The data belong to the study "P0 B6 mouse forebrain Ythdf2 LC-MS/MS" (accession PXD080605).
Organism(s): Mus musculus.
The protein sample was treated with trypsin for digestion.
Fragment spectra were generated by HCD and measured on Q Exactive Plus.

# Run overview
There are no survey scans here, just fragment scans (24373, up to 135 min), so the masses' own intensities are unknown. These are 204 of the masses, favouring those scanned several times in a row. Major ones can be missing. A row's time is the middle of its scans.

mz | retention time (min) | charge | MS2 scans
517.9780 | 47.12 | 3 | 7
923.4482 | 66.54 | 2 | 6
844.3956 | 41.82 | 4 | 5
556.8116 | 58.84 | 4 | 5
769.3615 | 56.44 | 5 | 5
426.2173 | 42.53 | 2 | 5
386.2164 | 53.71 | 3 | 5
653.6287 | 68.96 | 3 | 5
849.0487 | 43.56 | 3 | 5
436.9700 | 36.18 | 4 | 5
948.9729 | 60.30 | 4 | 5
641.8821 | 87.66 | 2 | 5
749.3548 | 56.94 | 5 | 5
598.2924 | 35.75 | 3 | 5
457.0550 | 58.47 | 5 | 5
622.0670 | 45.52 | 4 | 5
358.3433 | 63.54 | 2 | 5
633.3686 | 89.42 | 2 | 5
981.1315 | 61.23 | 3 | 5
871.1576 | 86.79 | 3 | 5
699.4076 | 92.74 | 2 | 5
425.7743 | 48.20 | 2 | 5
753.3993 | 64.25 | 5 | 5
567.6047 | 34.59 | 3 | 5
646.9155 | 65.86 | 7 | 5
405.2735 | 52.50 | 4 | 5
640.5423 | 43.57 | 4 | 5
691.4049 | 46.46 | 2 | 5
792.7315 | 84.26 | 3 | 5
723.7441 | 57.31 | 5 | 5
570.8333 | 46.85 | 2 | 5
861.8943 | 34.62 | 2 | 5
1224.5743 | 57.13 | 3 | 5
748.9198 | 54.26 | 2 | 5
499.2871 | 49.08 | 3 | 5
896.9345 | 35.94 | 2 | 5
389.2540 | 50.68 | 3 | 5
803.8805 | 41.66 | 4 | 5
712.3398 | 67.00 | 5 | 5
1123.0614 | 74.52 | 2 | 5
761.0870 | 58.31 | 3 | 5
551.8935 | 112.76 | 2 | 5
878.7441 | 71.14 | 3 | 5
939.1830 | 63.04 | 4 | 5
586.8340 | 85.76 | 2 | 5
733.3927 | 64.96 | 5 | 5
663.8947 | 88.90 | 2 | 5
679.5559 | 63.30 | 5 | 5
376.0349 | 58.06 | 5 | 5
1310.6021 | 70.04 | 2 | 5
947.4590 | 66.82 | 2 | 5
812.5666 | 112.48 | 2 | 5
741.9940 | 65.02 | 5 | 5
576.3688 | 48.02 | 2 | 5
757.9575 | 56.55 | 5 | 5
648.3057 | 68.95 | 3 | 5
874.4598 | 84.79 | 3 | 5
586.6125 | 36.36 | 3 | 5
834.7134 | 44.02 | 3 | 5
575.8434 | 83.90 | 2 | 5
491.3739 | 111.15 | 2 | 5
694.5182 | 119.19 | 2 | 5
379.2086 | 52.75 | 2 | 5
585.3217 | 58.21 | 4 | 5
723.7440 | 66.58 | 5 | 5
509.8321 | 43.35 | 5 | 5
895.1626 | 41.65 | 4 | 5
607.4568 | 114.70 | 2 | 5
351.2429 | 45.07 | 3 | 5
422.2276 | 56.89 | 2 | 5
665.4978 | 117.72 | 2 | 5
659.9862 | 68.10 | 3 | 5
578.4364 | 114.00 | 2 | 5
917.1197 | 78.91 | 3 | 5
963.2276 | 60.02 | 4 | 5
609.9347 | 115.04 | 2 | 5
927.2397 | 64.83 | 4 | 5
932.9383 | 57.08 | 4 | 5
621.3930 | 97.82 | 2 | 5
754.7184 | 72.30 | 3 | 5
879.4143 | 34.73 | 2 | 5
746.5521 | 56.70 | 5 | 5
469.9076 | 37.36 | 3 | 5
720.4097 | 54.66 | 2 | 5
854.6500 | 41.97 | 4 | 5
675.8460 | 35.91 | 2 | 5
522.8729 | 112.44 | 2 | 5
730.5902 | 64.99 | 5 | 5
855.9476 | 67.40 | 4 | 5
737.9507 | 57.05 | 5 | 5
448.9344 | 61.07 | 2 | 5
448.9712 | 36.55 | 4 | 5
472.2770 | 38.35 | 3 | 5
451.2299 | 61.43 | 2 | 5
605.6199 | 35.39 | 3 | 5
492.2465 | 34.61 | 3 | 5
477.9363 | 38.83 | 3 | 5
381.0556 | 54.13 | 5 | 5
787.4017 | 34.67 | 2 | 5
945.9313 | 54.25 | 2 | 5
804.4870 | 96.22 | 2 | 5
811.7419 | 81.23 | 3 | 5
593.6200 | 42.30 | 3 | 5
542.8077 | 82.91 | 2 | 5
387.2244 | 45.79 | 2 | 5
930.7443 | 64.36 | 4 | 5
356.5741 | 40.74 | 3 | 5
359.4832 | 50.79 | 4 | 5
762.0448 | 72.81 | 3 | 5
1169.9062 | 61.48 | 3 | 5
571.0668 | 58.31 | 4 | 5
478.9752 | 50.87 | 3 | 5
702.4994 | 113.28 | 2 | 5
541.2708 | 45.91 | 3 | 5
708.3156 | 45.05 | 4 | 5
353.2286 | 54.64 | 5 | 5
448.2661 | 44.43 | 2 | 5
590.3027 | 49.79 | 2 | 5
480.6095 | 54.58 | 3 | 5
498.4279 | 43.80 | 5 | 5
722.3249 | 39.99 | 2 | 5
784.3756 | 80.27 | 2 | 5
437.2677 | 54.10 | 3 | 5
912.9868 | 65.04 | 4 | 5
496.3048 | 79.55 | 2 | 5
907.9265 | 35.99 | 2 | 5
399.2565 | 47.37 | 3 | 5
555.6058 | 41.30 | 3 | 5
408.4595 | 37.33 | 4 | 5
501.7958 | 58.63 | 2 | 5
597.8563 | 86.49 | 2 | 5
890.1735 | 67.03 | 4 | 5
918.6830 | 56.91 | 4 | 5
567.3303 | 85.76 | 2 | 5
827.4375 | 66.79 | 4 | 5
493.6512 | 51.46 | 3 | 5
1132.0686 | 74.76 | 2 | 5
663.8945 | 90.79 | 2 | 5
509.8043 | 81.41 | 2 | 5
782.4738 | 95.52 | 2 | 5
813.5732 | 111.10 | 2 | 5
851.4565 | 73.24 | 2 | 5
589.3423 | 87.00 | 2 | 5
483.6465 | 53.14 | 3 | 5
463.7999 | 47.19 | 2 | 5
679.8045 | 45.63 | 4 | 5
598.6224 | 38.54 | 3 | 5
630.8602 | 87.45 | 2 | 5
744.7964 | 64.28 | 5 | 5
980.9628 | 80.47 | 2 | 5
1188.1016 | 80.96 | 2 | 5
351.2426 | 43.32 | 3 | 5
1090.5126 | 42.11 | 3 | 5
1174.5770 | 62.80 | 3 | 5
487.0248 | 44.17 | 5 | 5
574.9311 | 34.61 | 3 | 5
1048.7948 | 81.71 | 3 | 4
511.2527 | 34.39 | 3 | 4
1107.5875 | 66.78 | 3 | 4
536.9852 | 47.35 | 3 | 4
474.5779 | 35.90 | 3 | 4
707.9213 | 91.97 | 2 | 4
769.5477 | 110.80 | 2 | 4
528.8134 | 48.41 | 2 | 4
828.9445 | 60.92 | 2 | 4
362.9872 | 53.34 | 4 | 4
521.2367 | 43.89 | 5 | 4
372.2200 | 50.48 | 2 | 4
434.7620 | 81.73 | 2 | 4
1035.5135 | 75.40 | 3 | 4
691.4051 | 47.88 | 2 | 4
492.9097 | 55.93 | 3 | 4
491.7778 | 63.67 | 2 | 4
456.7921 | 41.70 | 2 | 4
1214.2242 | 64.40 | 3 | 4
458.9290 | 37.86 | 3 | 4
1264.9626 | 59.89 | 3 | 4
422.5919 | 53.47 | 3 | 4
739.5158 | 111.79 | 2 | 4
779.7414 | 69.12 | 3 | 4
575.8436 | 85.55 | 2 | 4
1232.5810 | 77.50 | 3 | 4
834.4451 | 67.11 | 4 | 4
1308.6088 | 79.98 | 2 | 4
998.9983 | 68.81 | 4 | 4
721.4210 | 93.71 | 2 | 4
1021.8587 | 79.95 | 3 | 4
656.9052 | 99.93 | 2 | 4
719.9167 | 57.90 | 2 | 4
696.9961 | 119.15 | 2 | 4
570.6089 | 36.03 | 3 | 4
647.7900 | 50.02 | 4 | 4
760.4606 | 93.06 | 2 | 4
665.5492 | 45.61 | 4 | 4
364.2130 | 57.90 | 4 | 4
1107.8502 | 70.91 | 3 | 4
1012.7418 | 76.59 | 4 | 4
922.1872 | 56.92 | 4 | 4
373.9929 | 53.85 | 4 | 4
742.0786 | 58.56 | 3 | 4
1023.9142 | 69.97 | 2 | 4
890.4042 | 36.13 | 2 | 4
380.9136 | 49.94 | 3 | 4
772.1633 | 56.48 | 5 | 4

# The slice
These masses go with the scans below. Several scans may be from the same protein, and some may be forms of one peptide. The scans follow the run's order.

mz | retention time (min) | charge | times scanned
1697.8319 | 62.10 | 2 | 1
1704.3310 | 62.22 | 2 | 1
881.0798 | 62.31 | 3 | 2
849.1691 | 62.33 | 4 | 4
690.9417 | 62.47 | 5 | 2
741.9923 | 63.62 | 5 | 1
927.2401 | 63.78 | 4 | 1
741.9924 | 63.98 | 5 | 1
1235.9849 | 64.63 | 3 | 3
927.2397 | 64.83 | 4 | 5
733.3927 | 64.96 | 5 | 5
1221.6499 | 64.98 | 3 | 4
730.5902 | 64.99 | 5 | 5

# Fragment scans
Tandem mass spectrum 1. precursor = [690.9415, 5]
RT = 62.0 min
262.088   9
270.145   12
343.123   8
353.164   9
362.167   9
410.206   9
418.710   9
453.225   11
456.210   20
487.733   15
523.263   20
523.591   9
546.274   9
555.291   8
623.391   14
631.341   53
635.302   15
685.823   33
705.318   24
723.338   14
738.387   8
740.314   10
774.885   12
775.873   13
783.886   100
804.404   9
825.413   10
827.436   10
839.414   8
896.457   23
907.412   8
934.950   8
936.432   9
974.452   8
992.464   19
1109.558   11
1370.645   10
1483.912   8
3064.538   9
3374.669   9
Proposed peptide: QSSGLYSLSSVVSVTSSSQPVTC(+57.02)NVAH(+57.02)PATNTK - uncertain, 40%
Peaks accounted for:
262.088   9 internal TC(+57.02)
270.145   12 internal PAT
343.123   8 b(4)-NH3
353.164   9 none
362.167   9 none
410.206   9 none
418.710   9 none
453.225   11 none
456.210   20 b(5)-NH3
487.733   15 none
523.263   20 none
523.591   9 none
546.274   9 none
555.291   8 y(10) 2+
623.391   14 none
631.341   53 y(6)
635.302   15 y(11) 2+
685.823   33 y(12) 2+
705.318   24 b(7)-H2O
723.338   14 b(7)
738.387   8 none
740.314   10 none
774.885   12 y(14)-H2O 2+
775.873   13 none
783.886   100 y(14) 2+
804.404   9 none
825.413   10 y(7)
827.436   10 none
839.414   8 none
896.457   23 y(8)
907.412   8 none
934.950   8 y(17) 2+
936.432   9 none
974.452   8 none
992.464   19 b(10)-H2O
1109.558   11 b(11)
1370.645   10 y(12)
1483.912   8 none
3064.538   9 none
3374.669   9 none

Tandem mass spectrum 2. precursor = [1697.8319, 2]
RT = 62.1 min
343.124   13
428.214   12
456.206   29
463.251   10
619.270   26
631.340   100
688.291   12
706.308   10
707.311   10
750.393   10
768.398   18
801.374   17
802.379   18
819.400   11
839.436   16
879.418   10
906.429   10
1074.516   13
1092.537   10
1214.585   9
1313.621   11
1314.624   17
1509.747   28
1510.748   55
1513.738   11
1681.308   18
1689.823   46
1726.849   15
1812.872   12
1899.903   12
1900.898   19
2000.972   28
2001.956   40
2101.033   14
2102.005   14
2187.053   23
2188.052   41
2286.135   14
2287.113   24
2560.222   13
Proposed peptide: QSSGLYSLSSVVSVTSSSQPVTC(+57.02)N(+0.98)VAHPATNTK - uncertain, 50%; else QSSGLYSLSSVVSVTSSSQ(+0.98)PVTC(+57.02)NVAHPATNTK - outside chance, 35%
Peaks accounted for (top candidate):
343.124   13 b(4)-NH3
428.214   12 none
456.206   29 b(5)-NH3
463.251   10 y(4)
619.270   26 b(6)-NH3
631.340   100 y(6)
688.291   12 none
706.308   10 b(7)-NH3
707.311   10 none
750.393   10 y(7)-H2O
768.398   18 y(7)
801.374   17 none
802.379   18 none
819.400   11 b(8)-NH3
839.436   16 y(8)
879.418   10 none
906.429   10 b(9)-NH3
1074.516   13 none
1092.537   10 b(11)-NH3
1214.585   9 none
1313.621   11 none
1314.624   17 y(12)
1509.747   28 y(29)-NH3 2+
1510.748   55 y(14)
1513.738   11 none
1681.308   18 none
1689.823   46 none
1726.849   15 none
1812.872   12 y(17)
1899.903   12 y(18)
1900.898   19 y(18) isotope
2000.972   28 y(19)
2001.956   40 none
2101.033   14 none
2102.005   14 none
2187.053   23 y(21)
2188.052   41 y(21) isotope
2286.135   14 y(22)
2287.113   24 none
2560.222   13 none

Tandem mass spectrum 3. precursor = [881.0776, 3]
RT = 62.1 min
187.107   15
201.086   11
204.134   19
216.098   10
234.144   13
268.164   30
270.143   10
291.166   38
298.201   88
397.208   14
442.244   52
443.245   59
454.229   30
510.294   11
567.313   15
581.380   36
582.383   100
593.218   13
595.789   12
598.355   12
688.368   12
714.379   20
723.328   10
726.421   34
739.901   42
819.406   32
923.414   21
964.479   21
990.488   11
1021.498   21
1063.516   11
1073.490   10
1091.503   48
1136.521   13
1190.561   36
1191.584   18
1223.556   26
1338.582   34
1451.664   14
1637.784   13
Proposed peptide: K(+58.01)EKEHPAGGASGEDASGPGTQSETAGK - outside chance, 35%
Peaks accounted for:
187.107   15 y(2)-NH3
201.086   11 none
204.134   19 y(2)
216.098   10 none
234.144   13 none
268.164   30 none
270.143   10 none
291.166   38 none
298.201   88 none
397.208   14 none
442.244   52 none
443.245   59 none
454.229   30 none
510.294   11 none
567.313   15 none
581.380   36 none
582.383   100 none
593.218   13 none
595.789   12 y(13) 2+
598.355   12 none
688.368   12 none
714.379   20 none
723.328   10 none
726.421   34 none
739.901   42 none
819.406   32 none
923.414   21 none
964.479   21 none
990.488   11 none
1021.498   21 none
1063.516   11 b(10)
1073.490   10 none
1091.503   48 none
1136.521   13 none
1190.561   36 y(13)
1191.584   18 none
1223.556   26 none
1338.582   34 none
1451.664   14 b(14)
1637.784   13 none

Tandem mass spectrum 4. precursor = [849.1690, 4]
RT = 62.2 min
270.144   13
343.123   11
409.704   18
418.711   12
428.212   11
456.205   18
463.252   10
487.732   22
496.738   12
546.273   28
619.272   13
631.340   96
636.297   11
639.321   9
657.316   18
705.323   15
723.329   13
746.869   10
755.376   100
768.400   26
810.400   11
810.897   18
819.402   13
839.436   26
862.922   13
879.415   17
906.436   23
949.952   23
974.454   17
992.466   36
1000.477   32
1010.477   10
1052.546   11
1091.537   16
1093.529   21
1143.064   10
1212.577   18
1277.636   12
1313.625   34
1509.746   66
Proposed peptide: QSSGLYSLSSVVSVTSSSQPVTC(+57.02)NVAHPATNTK - secure, 99%
Peaks accounted for:
270.144   13 internal PAT
343.123   11 b(4)-NH3
409.704   18 none
418.711   12 none
428.212   11 none
456.205   18 b(5)-NH3
463.252   10 y(4)
487.732   22 none
496.738   12 none
546.273   28 none
619.272   13 b(6)-NH3
631.340   96 y(6)
636.297   11 b(6)
639.321   9 none
657.316   18 y(12) 2+
705.323   15 b(7)-H2O
723.329   13 b(7)
746.869   10 y(14)-NH3 2+
755.376   100 y(14) 2+
768.400   26 y(7)
810.400   11 y(15)-H2O 2+
810.897   18 y(15)-NH3 2+
819.402   13 y(15) 2+
839.436   26 y(8)
862.922   13 y(16) 2+
879.415   17 none
906.436   23 y(17) 2+
949.952   23 y(18) 2+
974.454   17 none
992.466   36 b(10)-H2O
1000.477   32 y(19) 2+
1010.477   10 b(10)
1052.546   11 y(10)
1091.537   16 b(11)-H2O
1093.529   21 y(21) 2+
1143.064   10 y(22) 2+
1212.577   18 y(11)
1277.636   12 b(13)-H2O
1313.625   34 y(12)
1509.746   66 y(14)

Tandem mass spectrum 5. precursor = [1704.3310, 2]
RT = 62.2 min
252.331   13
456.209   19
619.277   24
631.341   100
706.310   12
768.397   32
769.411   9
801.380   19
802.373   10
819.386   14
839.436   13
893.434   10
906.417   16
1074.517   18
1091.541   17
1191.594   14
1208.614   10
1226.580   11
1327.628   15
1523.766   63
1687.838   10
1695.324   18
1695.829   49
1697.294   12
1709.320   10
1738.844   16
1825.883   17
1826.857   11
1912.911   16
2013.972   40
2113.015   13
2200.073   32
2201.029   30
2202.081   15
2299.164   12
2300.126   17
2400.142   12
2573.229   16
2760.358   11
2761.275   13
Proposed peptide: QSSGLYSLSSVVSVTSSSQPVTC(+71.04)NVAHPATNTK - outside chance, 35%
Peaks accounted for:
252.331   13 none
456.209   19 b(5)-NH3
619.277   24 b(6)-NH3
631.341   100 y(6)
706.310   12 b(7)-NH3
768.397   32 y(7)
769.411   9 none
801.380   19 none
802.373   10 none
819.386   14 b(8)-NH3
839.436   13 y(8)
893.434   10 none
906.417   16 b(9)-NH3
1074.517   18 none
1091.541   17 b(11)-H2O
1191.594   14 b(12)-NH3
1208.614   10 b(12)
1226.580   11 y(11)
1327.628   15 y(12)
1523.766   63 y(14)
1687.838   10 none
1695.324   18 p-H2O 2+
1695.829   49 p-NH3 2+
1697.294   12 none
1709.320   10 none
1738.844   16 y(16)
1825.883   17 y(17)
1826.857   11 none
1912.911   16 y(18)
2013.972   40 y(19)
2113.015   13 y(20)
2200.073   32 y(21)
2201.029   30 none
2202.081   15 none
2299.164   12 y(22)
2300.126   17 none
2400.142   12 none
2573.229   16 none
2760.358   11 b(27)-NH3
2761.275   13 none

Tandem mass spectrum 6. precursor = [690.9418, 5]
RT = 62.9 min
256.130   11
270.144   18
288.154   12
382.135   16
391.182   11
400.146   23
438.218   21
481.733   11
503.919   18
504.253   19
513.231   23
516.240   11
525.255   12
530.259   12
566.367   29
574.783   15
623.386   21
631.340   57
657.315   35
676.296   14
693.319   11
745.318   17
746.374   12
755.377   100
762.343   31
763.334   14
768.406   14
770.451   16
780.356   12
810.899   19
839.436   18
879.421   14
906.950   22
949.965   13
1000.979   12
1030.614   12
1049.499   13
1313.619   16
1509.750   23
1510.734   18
Proposed peptide: (+57.02)-QSSGLYSLSSVVSVTSSSQPVTC(+57.02)NVAHPATNTK - outside chance, 30%
Peaks accounted for:
256.130   11 none
270.144   18 internal PAT
288.154   12 internal SLS
382.135   16 none
391.182   11 none
400.146   23 b(4)-NH3
438.218   21 none
481.733   11 none
503.919   18 y(14) 3+
504.253   19 y(14) 3+ isotope
513.231   23 b(5)-NH3
516.240   11 none
525.255   12 none
530.259   12 b(5)
566.367   29 none
574.783   15 none
623.386   21 none
631.340   57 y(6)
657.315   35 y(12) 2+
676.296   14 b(6)-NH3
693.319   11 b(6)
745.318   17 none
746.374   12 y(14)-H2O 2+
755.377   100 y(14) 2+
762.343   31 b(7)-H2O
763.334   14 b(7)-NH3
768.406   14 y(7)
770.451   16 none
780.356   12 b(7)
810.899   19 y(15)-NH3 2+
839.436   18 y(8)
879.421   14 none
906.950   22 none
949.965   13 y(18) 2+
1000.979   12 none
1030.614   12 none
1049.499   13 b(10)-H2O
1313.619   16 y(12)
1509.750   23 y(14)
1510.734   18 none

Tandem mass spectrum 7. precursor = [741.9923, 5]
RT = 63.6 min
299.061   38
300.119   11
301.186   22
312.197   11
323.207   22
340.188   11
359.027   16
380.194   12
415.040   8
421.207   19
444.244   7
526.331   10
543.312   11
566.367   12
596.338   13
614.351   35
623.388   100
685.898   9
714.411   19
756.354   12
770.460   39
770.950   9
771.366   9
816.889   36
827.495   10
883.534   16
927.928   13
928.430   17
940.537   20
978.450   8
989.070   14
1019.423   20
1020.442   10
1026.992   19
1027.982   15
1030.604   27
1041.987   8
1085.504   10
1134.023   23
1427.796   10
Proposed peptide: VDKTVAPSTC(+57.02)SKPTC(+57.02)PPPELLGGPSVFIFPPKPK(+57.02) - outside chance, 25%; else VDKTVAPSTC(+57.02)SKPTC(+57.02)PPPELLGGPSVFIFPPK(+57.02)PK - outside chance, 5%
Peaks accounted for (top candidate):
299.061   38 none
300.119   11 none
301.186   22 y(2)
312.197   11 y(5) 2+
323.207   22 internal PPK
340.188   11 internal PEL
359.027   16 none
380.194   12 none
415.040   8 none
421.207   19 internal PPPE
444.244   7 b(4)
526.331   10 y(4)
543.312   11 b(5)
566.367   12 none
596.338   13 b(6)-H2O
614.351   35 b(6)
623.388   100 y(5)
685.898   9 y(12) 2+
714.411   19 y(13) 2+
756.354   12 none
770.460   39 y(6)
770.950   9 y(14) 2+
771.366   9 none
816.889   36 b(15) 2+
827.495   10 y(15) 2+
883.534   16 y(7)
927.928   13 none
928.430   17 none
940.537   20 y(17) 2+
978.450   8 none
989.070   14 y(18) 2+
1019.423   20 none
1020.442   10 none
1026.992   19 b(19) 2+
1027.982   15 none
1030.604   27 y(8)
1041.987   8 none
1085.504   10 none
1134.023   23 none
1427.796   10 y(13)

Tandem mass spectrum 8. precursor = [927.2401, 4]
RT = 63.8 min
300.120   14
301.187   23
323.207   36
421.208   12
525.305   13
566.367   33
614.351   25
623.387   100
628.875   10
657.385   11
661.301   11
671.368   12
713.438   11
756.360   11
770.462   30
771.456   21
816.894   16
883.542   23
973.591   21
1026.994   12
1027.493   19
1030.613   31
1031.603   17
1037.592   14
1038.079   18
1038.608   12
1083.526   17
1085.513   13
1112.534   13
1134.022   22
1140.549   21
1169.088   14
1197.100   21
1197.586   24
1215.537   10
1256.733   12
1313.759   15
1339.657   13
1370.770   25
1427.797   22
Proposed peptide: VDKTVAPSTC(+57.02)SKPTC(+57.02)PPPELLGGPSVFIFPPKPK(+57.02) - outside chance, 25%; else VDKTVAPSTC(+57.02)SKPTC(+57.02)PPPELLGGPSVFIFPPK(+57.02)PK - outside chance, 5%
Peaks accounted for (top candidate):
300.120   14 none
301.187   23 y(2)
323.207   36 internal PPK
421.208   12 internal PPPE
525.305   13 b(5)-H2O
566.367   33 none
614.351   25 b(6)
623.387   100 y(5)
628.875   10 none
657.385   11 y(11) 2+
661.301   11 internal PSTC(+57.02)SK
671.368   12 none
713.438   11 none
756.360   11 none
770.462   30 y(6)
771.456   21 none
816.894   16 b(15) 2+
883.542   23 y(7)
973.591   21 none
1026.994   12 b(19) 2+
1027.493   19 b(19) 2+ isotope
1030.613   31 y(8)
1031.603   17 none
1037.592   14 y(19) 2+
1038.079   18 none
1038.608   12 none
1083.526   17 b(20) 2+
1085.513   13 none
1112.534   13 none
1134.022   22 none
1140.549   21 none
1169.088   14 none
1197.100   21 b(23) 2+
1197.586   24 none
1215.537   10 none
1256.733   12 none
1313.759   15 y(11)
1339.657   13 none
1370.770   25 y(12)
1427.797   22 y(13)

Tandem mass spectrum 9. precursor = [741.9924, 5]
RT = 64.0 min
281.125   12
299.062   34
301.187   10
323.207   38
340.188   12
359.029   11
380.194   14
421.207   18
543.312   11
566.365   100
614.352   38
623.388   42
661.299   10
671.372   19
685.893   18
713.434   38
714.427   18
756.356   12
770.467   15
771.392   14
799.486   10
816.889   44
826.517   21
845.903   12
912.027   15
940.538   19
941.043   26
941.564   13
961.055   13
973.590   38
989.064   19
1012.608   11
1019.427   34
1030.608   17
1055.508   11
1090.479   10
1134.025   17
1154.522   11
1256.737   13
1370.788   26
Proposed peptide: VDKTVAPSTC(+57.02)SKPTC(+57.02)PPPE(+57.02)LLGGPSVFIFPPKPK - outside chance, 35%
Peaks accounted for:
281.125   12 none
299.062   34 none
301.187   10 none
323.207   38 internal PPK
340.188   12 none
359.029   11 none
380.194   14 none
421.207   18 none
543.312   11 b(5)
566.365   100 y(5)
614.352   38 b(6)
623.388   42 none
661.299   10 internal PSTC(+57.02)SK
671.372   19 none
685.893   18 y(13) 2+
713.434   38 y(6)
714.427   18 none
756.356   12 none
770.467   15 none
771.392   14 none
799.486   10 none
816.889   44 b(15) 2+
826.517   21 y(7)
845.903   12 none
912.027   15 none
940.538   19 y(17) 2+
941.043   26 y(17) 2+ isotope
941.564   13 none
961.055   13 none
973.590   38 y(8)
989.064   19 y(18) 2+
1012.608   11 none
1019.427   34 none
1030.608   17 none
1055.508   11 b(19) 2+
1090.479   10 none
1134.025   17 none
1154.522   11 none
1256.737   13 y(11)
1370.788   26 y(13)

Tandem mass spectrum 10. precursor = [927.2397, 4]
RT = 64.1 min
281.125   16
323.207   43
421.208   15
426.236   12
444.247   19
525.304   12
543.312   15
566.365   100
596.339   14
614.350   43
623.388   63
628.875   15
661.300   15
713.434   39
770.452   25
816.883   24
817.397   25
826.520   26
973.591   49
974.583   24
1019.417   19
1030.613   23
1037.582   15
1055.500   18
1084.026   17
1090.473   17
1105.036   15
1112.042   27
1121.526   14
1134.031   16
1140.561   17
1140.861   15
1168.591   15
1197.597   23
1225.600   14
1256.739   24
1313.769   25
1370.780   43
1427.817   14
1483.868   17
Proposed peptide: VDKTVAPSTC(+57.02)SKPTC(+57.02)PPPE(+57.02)LLGGPSVFIFPPKPK - outside chance, 35%
Peaks accounted for:
281.125   16 none
323.207   43 internal PPK
421.208   15 none
426.236   12 b(4)-H2O
444.247   19 b(4)
525.304   12 b(5)-H2O
543.312   15 b(5)
566.365   100 y(5)
596.339   14 b(6)-H2O
614.350   43 b(6)
623.388   63 none
628.875   15 y(11) 2+
661.300   15 internal PSTC(+57.02)SK
713.434   39 y(6)
770.452   25 none
816.883   24 b(15) 2+
817.397   25 b(23) 3+
826.520   26 y(7)
973.591   49 y(8)
974.583   24 none
1019.417   19 none
1030.613   23 none
1037.582   15 y(19) 2+
1055.500   18 b(19) 2+
1084.026   17 none
1090.473   17 none
1105.036   15 none
1112.042   27 b(20) 2+
1121.526   14 none
1134.031   16 none
1140.561   17 none
1140.861   15 none
1168.591   15 b(21) 2+
1197.597   23 none
1225.600   14 b(23) 2+
1256.739   24 y(11)
1313.769   25 y(12)
1370.780   43 y(13)
1427.817   14 none
1483.868   17 y(14)

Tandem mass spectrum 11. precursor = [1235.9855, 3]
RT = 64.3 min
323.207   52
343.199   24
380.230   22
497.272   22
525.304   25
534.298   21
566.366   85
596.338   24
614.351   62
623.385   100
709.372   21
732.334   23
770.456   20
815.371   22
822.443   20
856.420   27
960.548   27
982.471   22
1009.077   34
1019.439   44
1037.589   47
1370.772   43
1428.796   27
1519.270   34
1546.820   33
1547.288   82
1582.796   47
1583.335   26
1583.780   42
Proposed peptide: VDKTVAPSTC(+57.02)SKPTC(+57.02)PPPE(+57.02)LLGGPSVFIFPPKPK - outside chance, 15%; else VDKTVAPSTC(+57.02)SK(+57.02)PTC(+57.02)PPPELLGGPSVFIFPPKPK - outside chance, 10%; else VDKTVAPSTC(+57.02)SKPTC(+57.02)PPPELLGGPSVFIFPPK(+57.02)PK - outside chance, 5%
Peaks accounted for (top candidate):
323.207   52 internal PPK
343.199   24 b(3)
380.230   22 none
497.272   22 none
525.304   25 b(5)-H2O
534.298   21 none
566.366   85 y(5)
596.338   24 b(6)-H2O
614.351   62 b(6)
623.385   100 none
709.372   21 none
732.334   23 none
770.456   20 none
815.371   22 none
822.443   20 none
856.420   27 b(16)-H2O 2+
960.548   27 none
982.471   22 none
1009.077   34 none
1019.439   44 none
1037.589   47 y(19) 2+
1370.772   43 y(13)
1428.796   27 none
1519.270   34 none
1546.820   33 y(28) 2+
1547.288   82 none
1582.796   47 none
1583.335   26 none
1583.780   42 none

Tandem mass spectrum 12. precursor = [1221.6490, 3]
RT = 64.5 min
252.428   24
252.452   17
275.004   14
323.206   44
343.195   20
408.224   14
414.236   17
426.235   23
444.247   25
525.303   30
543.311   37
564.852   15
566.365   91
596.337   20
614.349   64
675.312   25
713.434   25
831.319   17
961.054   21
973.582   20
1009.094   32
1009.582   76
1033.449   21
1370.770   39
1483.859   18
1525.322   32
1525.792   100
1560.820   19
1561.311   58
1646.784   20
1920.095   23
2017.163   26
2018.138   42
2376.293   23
Proposed peptide: VDKTVAPSTC(+57.02)SK(+14.02)PTC(+57.02)PPPELLGGPSVFIFPPKPK - outside chance, 35%
Peaks accounted for:
252.428   24 none
252.452   17 none
275.004   14 none
323.206   44 internal PPK
343.195   20 b(3)
408.224   14 internal FIF
414.236   17 none
426.235   23 b(4)-H2O
444.247   25 b(4)
525.303   30 b(5)-H2O
543.311   37 b(5)
564.852   15 none
566.365   91 y(5)
596.337   20 b(6)-H2O
614.349   64 b(6)
675.312   25 internal PSTC(+57.02)SK(+14.02)
713.434   25 y(6)
831.319   17 none
961.054   21 none
973.582   20 y(8)
1009.094   32 y(19) 2+
1009.582   76 none
1033.449   21 none
1370.770   39 y(13)
1483.859   18 y(14)
1525.322   32 y(28) 2+
1525.792   100 none
1560.820   19 y(29) 2+
1561.311   58 y(29) 2+ isotope
1646.784   20 b(15)
1920.095   23 y(18)
2017.163   26 y(19)
2018.138   42 none
2376.293   23 none

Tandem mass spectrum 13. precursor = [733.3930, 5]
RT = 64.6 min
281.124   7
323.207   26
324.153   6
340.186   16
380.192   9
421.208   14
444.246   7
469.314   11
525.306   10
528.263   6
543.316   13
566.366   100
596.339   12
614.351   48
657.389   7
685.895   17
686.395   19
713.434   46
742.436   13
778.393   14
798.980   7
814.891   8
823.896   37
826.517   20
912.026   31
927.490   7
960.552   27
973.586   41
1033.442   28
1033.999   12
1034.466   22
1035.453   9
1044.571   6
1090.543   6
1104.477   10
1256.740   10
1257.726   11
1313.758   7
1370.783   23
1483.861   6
Proposed peptide: VDKTVAPSTC(+71.04)SKPTC(+57.02)PPPELLGGPSVFIFPPKPK - outside chance, 35%
Peaks accounted for:
281.124   7 none
323.207   26 internal PPK
324.153   6 internal PPE
340.186   16 internal PEL
380.192   9 none
421.208   14 internal PPPE
444.246   7 b(4)
469.314   11 y(4)
525.306   10 b(5)-H2O
528.263   6 b(10)-H2O 2+
543.316   13 b(5)
566.366   100 y(5)
596.339   12 b(6)-H2O
614.351   48 b(6)
657.389   7 y(12) 2+
685.895   17 y(13) 2+
686.395   19 y(13) 2+ isotope
713.434   46 y(6)
742.436   13 y(14) 2+
778.393   14 none
798.980   7 y(15) 2+
814.891   8 b(15)-H2O 2+
823.896   37 b(15) 2+
826.517   20 y(7)
912.026   31 y(17) 2+
927.490   7 none
960.552   27 y(18) 2+
973.586   41 y(8)
1033.442   28 none
1033.999   12 b(19) 2+
1034.466   22 none
1035.453   9 none
1044.571   6 none
1090.543   6 b(20) 2+
1104.477   10 none
1256.740   10 y(11)
1257.726   11 none
1313.758   7 y(12)
1370.783   23 y(13)
1483.861   6 y(14)

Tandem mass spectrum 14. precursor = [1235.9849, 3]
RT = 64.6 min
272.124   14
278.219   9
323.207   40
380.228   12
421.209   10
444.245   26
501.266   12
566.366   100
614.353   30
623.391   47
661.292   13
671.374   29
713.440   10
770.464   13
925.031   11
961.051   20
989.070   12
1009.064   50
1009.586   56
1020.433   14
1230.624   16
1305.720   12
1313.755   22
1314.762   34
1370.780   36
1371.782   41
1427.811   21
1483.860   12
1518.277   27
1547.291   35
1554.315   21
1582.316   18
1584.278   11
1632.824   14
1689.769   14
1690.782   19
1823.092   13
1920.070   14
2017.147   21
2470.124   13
Proposed peptide: (+57.02)-VDKTVAPSTC(+57.02)SKPTC(+57.02)PPPELLGGPSVFIFPPKPK - outside chance, 15%; else VD(+57.02)KTVAPSTC(+57.02)SKPTC(+57.02)PPPELLGGPSVFIFPPKPK - outside chance, 15%
Peaks accounted for (top candidate):
272.124   14 b(2)
278.219   9 none
323.207   40 internal PPK
380.228   12 none
421.209   10 internal PPPE
444.245   26 internal DKTV
501.266   12 b(4)
566.366   100 y(5)
614.353   30 none
623.391   47 none
661.292   13 internal PSTC(+57.02)SK
671.374   29 b(6)
713.440   10 y(6)
770.464   13 none
925.031   11 none
961.051   20 none
989.070   12 none
1009.064   50 y(19) 2+
1009.586   56 none
1020.433   14 none
1230.624   16 none
1305.720   12 none
1313.755   22 y(12)
1314.762   34 y(12) isotope
1370.780   36 y(13)
1371.782   41 y(13) isotope
1427.811   21 none
1483.860   12 y(14)
1518.277   27 y(28) 2+
1547.291   35 none
1554.315   21 none
1582.316   18 none
1584.278   11 none
1632.824   14 none
1689.769   14 b(15)
1690.782   19 b(15) isotope
1823.092   13 none
1920.070   14 y(18)
2017.147   21 y(19)
2470.124   13 none

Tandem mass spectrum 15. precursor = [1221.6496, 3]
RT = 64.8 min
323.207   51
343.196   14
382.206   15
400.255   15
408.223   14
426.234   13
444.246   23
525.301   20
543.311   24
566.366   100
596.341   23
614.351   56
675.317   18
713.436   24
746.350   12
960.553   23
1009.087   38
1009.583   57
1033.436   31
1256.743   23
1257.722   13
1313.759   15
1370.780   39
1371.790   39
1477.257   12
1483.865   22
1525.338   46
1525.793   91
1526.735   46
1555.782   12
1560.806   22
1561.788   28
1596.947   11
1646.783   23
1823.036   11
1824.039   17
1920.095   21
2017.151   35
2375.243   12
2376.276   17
Proposed peptide: VDKTVAPSTC(+71.04)SKPTC(+57.02)PPPELLGGPSVFIFPPKPK - outside chance, 35%
Peaks accounted for:
323.207   51 internal PPK
343.196   14 b(3)
382.206   15 none
400.255   15 internal KTVA
408.223   14 none
426.234   13 b(4)-H2O
444.246   23 b(4)
525.301   20 b(5)-H2O
543.311   24 b(5)
566.366   100 y(5)
596.341   23 b(6)-H2O
614.351   56 b(6)
675.317   18 internal PSTC(+71.04)SK
713.436   24 y(6)
746.350   12 none
960.553   23 y(18) 2+
1009.087   38 y(19) 2+
1009.583   57 y(19) 2+ isotope
1033.436   31 none
1256.743   23 y(11)
1257.722   13 none
1313.759   15 y(12)
1370.780   39 y(13)
1371.790   39 y(13) isotope
1477.257   12 none
1483.865   22 y(14)
1525.338   46 none
1525.793   91 none
1526.735   46 none
1555.782   12 none
1560.806   22 y(29) 2+
1561.788   28 none
1596.947   11 y(15)
1646.783   23 b(15)
1823.036   11 y(17)
1824.039   17 y(17) isotope
1920.095   21 y(18)
2017.151   35 y(19)
2375.243   12 y(22)
2376.276   17 none

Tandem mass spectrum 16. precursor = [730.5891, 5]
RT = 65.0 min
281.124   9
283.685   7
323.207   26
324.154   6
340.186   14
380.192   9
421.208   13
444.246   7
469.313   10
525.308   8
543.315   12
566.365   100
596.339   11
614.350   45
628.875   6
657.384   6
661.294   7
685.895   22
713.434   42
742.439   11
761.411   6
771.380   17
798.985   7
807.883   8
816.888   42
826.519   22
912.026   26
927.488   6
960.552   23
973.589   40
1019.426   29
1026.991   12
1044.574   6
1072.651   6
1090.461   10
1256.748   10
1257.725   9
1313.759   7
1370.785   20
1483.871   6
Proposed peptide: VDKTVAPSTC(+57.02)SKPTC(+57.02)PPPELLGGPSVFIFPPKPK - secure, 99%
Peaks accounted for:
281.124   9 none
283.685   7 y(5) 2+
323.207   26 internal PPK
324.154   6 internal PPE
340.186   14 internal PEL
380.192   9 none
421.208   13 internal PPPE
444.246   7 b(4)
469.313   10 y(4)
525.308   8 b(5)-H2O
543.315   12 b(5)
566.365   100 y(5)
596.339   11 b(6)-H2O
614.350   45 b(6)
628.875   6 y(11) 2+
657.384   6 y(12) 2+
661.294   7 internal PSTC(+57.02)SK
685.895   22 y(13) 2+
713.434   42 y(6)
742.439   11 y(14) 2+
761.411   6 none
771.380   17 none
798.985   7 y(15) 2+
807.883   8 b(15)-H2O 2+
816.888   42 b(15) 2+
826.519   22 y(7)
912.026   26 y(17) 2+
927.488   6 none
960.552   23 y(18) 2+
973.589   40 y(8)
1019.426   29 none
1026.991   12 b(19) 2+
1044.574   6 none
1072.651   6 y(9)
1090.461   10 none
1256.748   10 y(11)
1257.725   9 none
1313.759   7 y(12)
1370.785   20 y(13)
1483.871   6 y(14)

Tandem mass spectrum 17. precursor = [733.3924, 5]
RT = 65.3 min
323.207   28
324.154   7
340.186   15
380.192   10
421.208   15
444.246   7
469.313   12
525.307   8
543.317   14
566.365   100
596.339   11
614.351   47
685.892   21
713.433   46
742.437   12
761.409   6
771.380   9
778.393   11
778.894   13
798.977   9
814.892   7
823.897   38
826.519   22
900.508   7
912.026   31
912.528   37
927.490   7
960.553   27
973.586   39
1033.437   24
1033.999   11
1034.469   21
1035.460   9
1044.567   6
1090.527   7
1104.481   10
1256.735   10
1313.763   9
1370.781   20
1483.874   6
Proposed peptide: VDKTVAPSTC(+57.02)SKPTC(+71.04)PPPELLGGPSVFIFPPKPK - outside chance, 35%
Peaks accounted for:
323.207   28 internal PPK
324.154   7 internal PPE
340.186   15 internal PEL
380.192   10 none
421.208   15 internal PPPE
444.246   7 b(4)
469.313   12 y(4)
525.307   8 b(5)-H2O
543.317   14 b(5)
566.365   100 y(5)
596.339   11 b(6)-H2O
614.351   47 b(6)
685.892   21 y(13) 2+
713.433   46 y(6)
742.437   12 y(14) 2+
761.409   6 none
771.380   9 none
778.393   11 none
778.894   13 none
798.977   9 y(15) 2+
814.892   7 b(15)-H2O 2+
823.897   38 b(15) 2+
826.519   22 y(7)
900.508   7 none
912.026   31 y(17) 2+
912.528   37 y(17) 2+ isotope
927.490   7 none
960.553   27 y(18) 2+
973.586   39 y(8)
1033.437   24 none
1033.999   11 b(19) 2+
1034.469   21 none
1035.460   9 none
1044.567   6 none
1090.527   7 none
1104.481   10 none
1256.735   10 y(11)
1313.763   9 y(12)
1370.781   20 y(13)
1483.874   6 y(14)

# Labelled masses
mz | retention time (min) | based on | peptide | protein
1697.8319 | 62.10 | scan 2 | QSSGLYSLSSVVSVTSSSQPVTC(+57.02)N(+0.98)VAHPATNTK (only a guess) | -
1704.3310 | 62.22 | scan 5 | QSSGLYSLSSVVSVTSSSQPVTC(+71.04)NVAHPATNTK (only a guess) | -
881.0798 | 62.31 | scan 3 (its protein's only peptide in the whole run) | K(+58.01)EKEHPAGGASGEDASGPGTQSETAGK (only a guess) | Numa1, if the peptide is right (rests on one peptide)
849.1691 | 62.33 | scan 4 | QSSGLYSLSSVVSVTSSSQPVTC(+57.02)NVAHPATNTK | -
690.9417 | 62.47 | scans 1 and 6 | QSSGLYSLSSVVSVTSSSQPVTC(+57.02)NVAH(+57.02)PATNTK (only a guess) | -
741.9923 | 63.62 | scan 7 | VDKTVAPSTC(+57.02)SKPTC(+57.02)PPPELLGGPSVFIFPPKPK(+57.02) (only a guess) | -
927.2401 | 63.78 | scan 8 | VDKTVAPSTC(+57.02)SKPTC(+57.02)PPPELLGGPSVFIFPPKPK(+57.02) (only a guess) | -
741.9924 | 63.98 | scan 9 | VDKTVAPSTC(+57.02)SKPTC(+57.02)PPPE(+57.02)LLGGPSVFIFPPKPK (only a guess) | -
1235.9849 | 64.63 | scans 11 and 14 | (+57.02)-VDKTVAPSTC(+57.02)SKPTC(+57.02)PPPELLGGPSVFIFPPKPK (only a guess) | -
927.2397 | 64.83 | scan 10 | VDKTVAPSTC(+57.02)SKPTC(+57.02)PPPE(+57.02)LLGGPSVFIFPPKPK (only a guess) | -
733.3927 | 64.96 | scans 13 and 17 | VDKTVAPSTC(+71.04)SKPTC(+57.02)PPPELLGGPSVFIFPPKPK (only a guess) | -
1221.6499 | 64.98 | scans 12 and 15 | VDKTVAPSTC(+71.04)SKPTC(+57.02)PPPELLGGPSVFIFPPKPK (only a guess) | -
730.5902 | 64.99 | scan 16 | VDKTVAPSTC(+57.02)SKPTC(+57.02)PPPELLGGPSVFIFPPKPK | -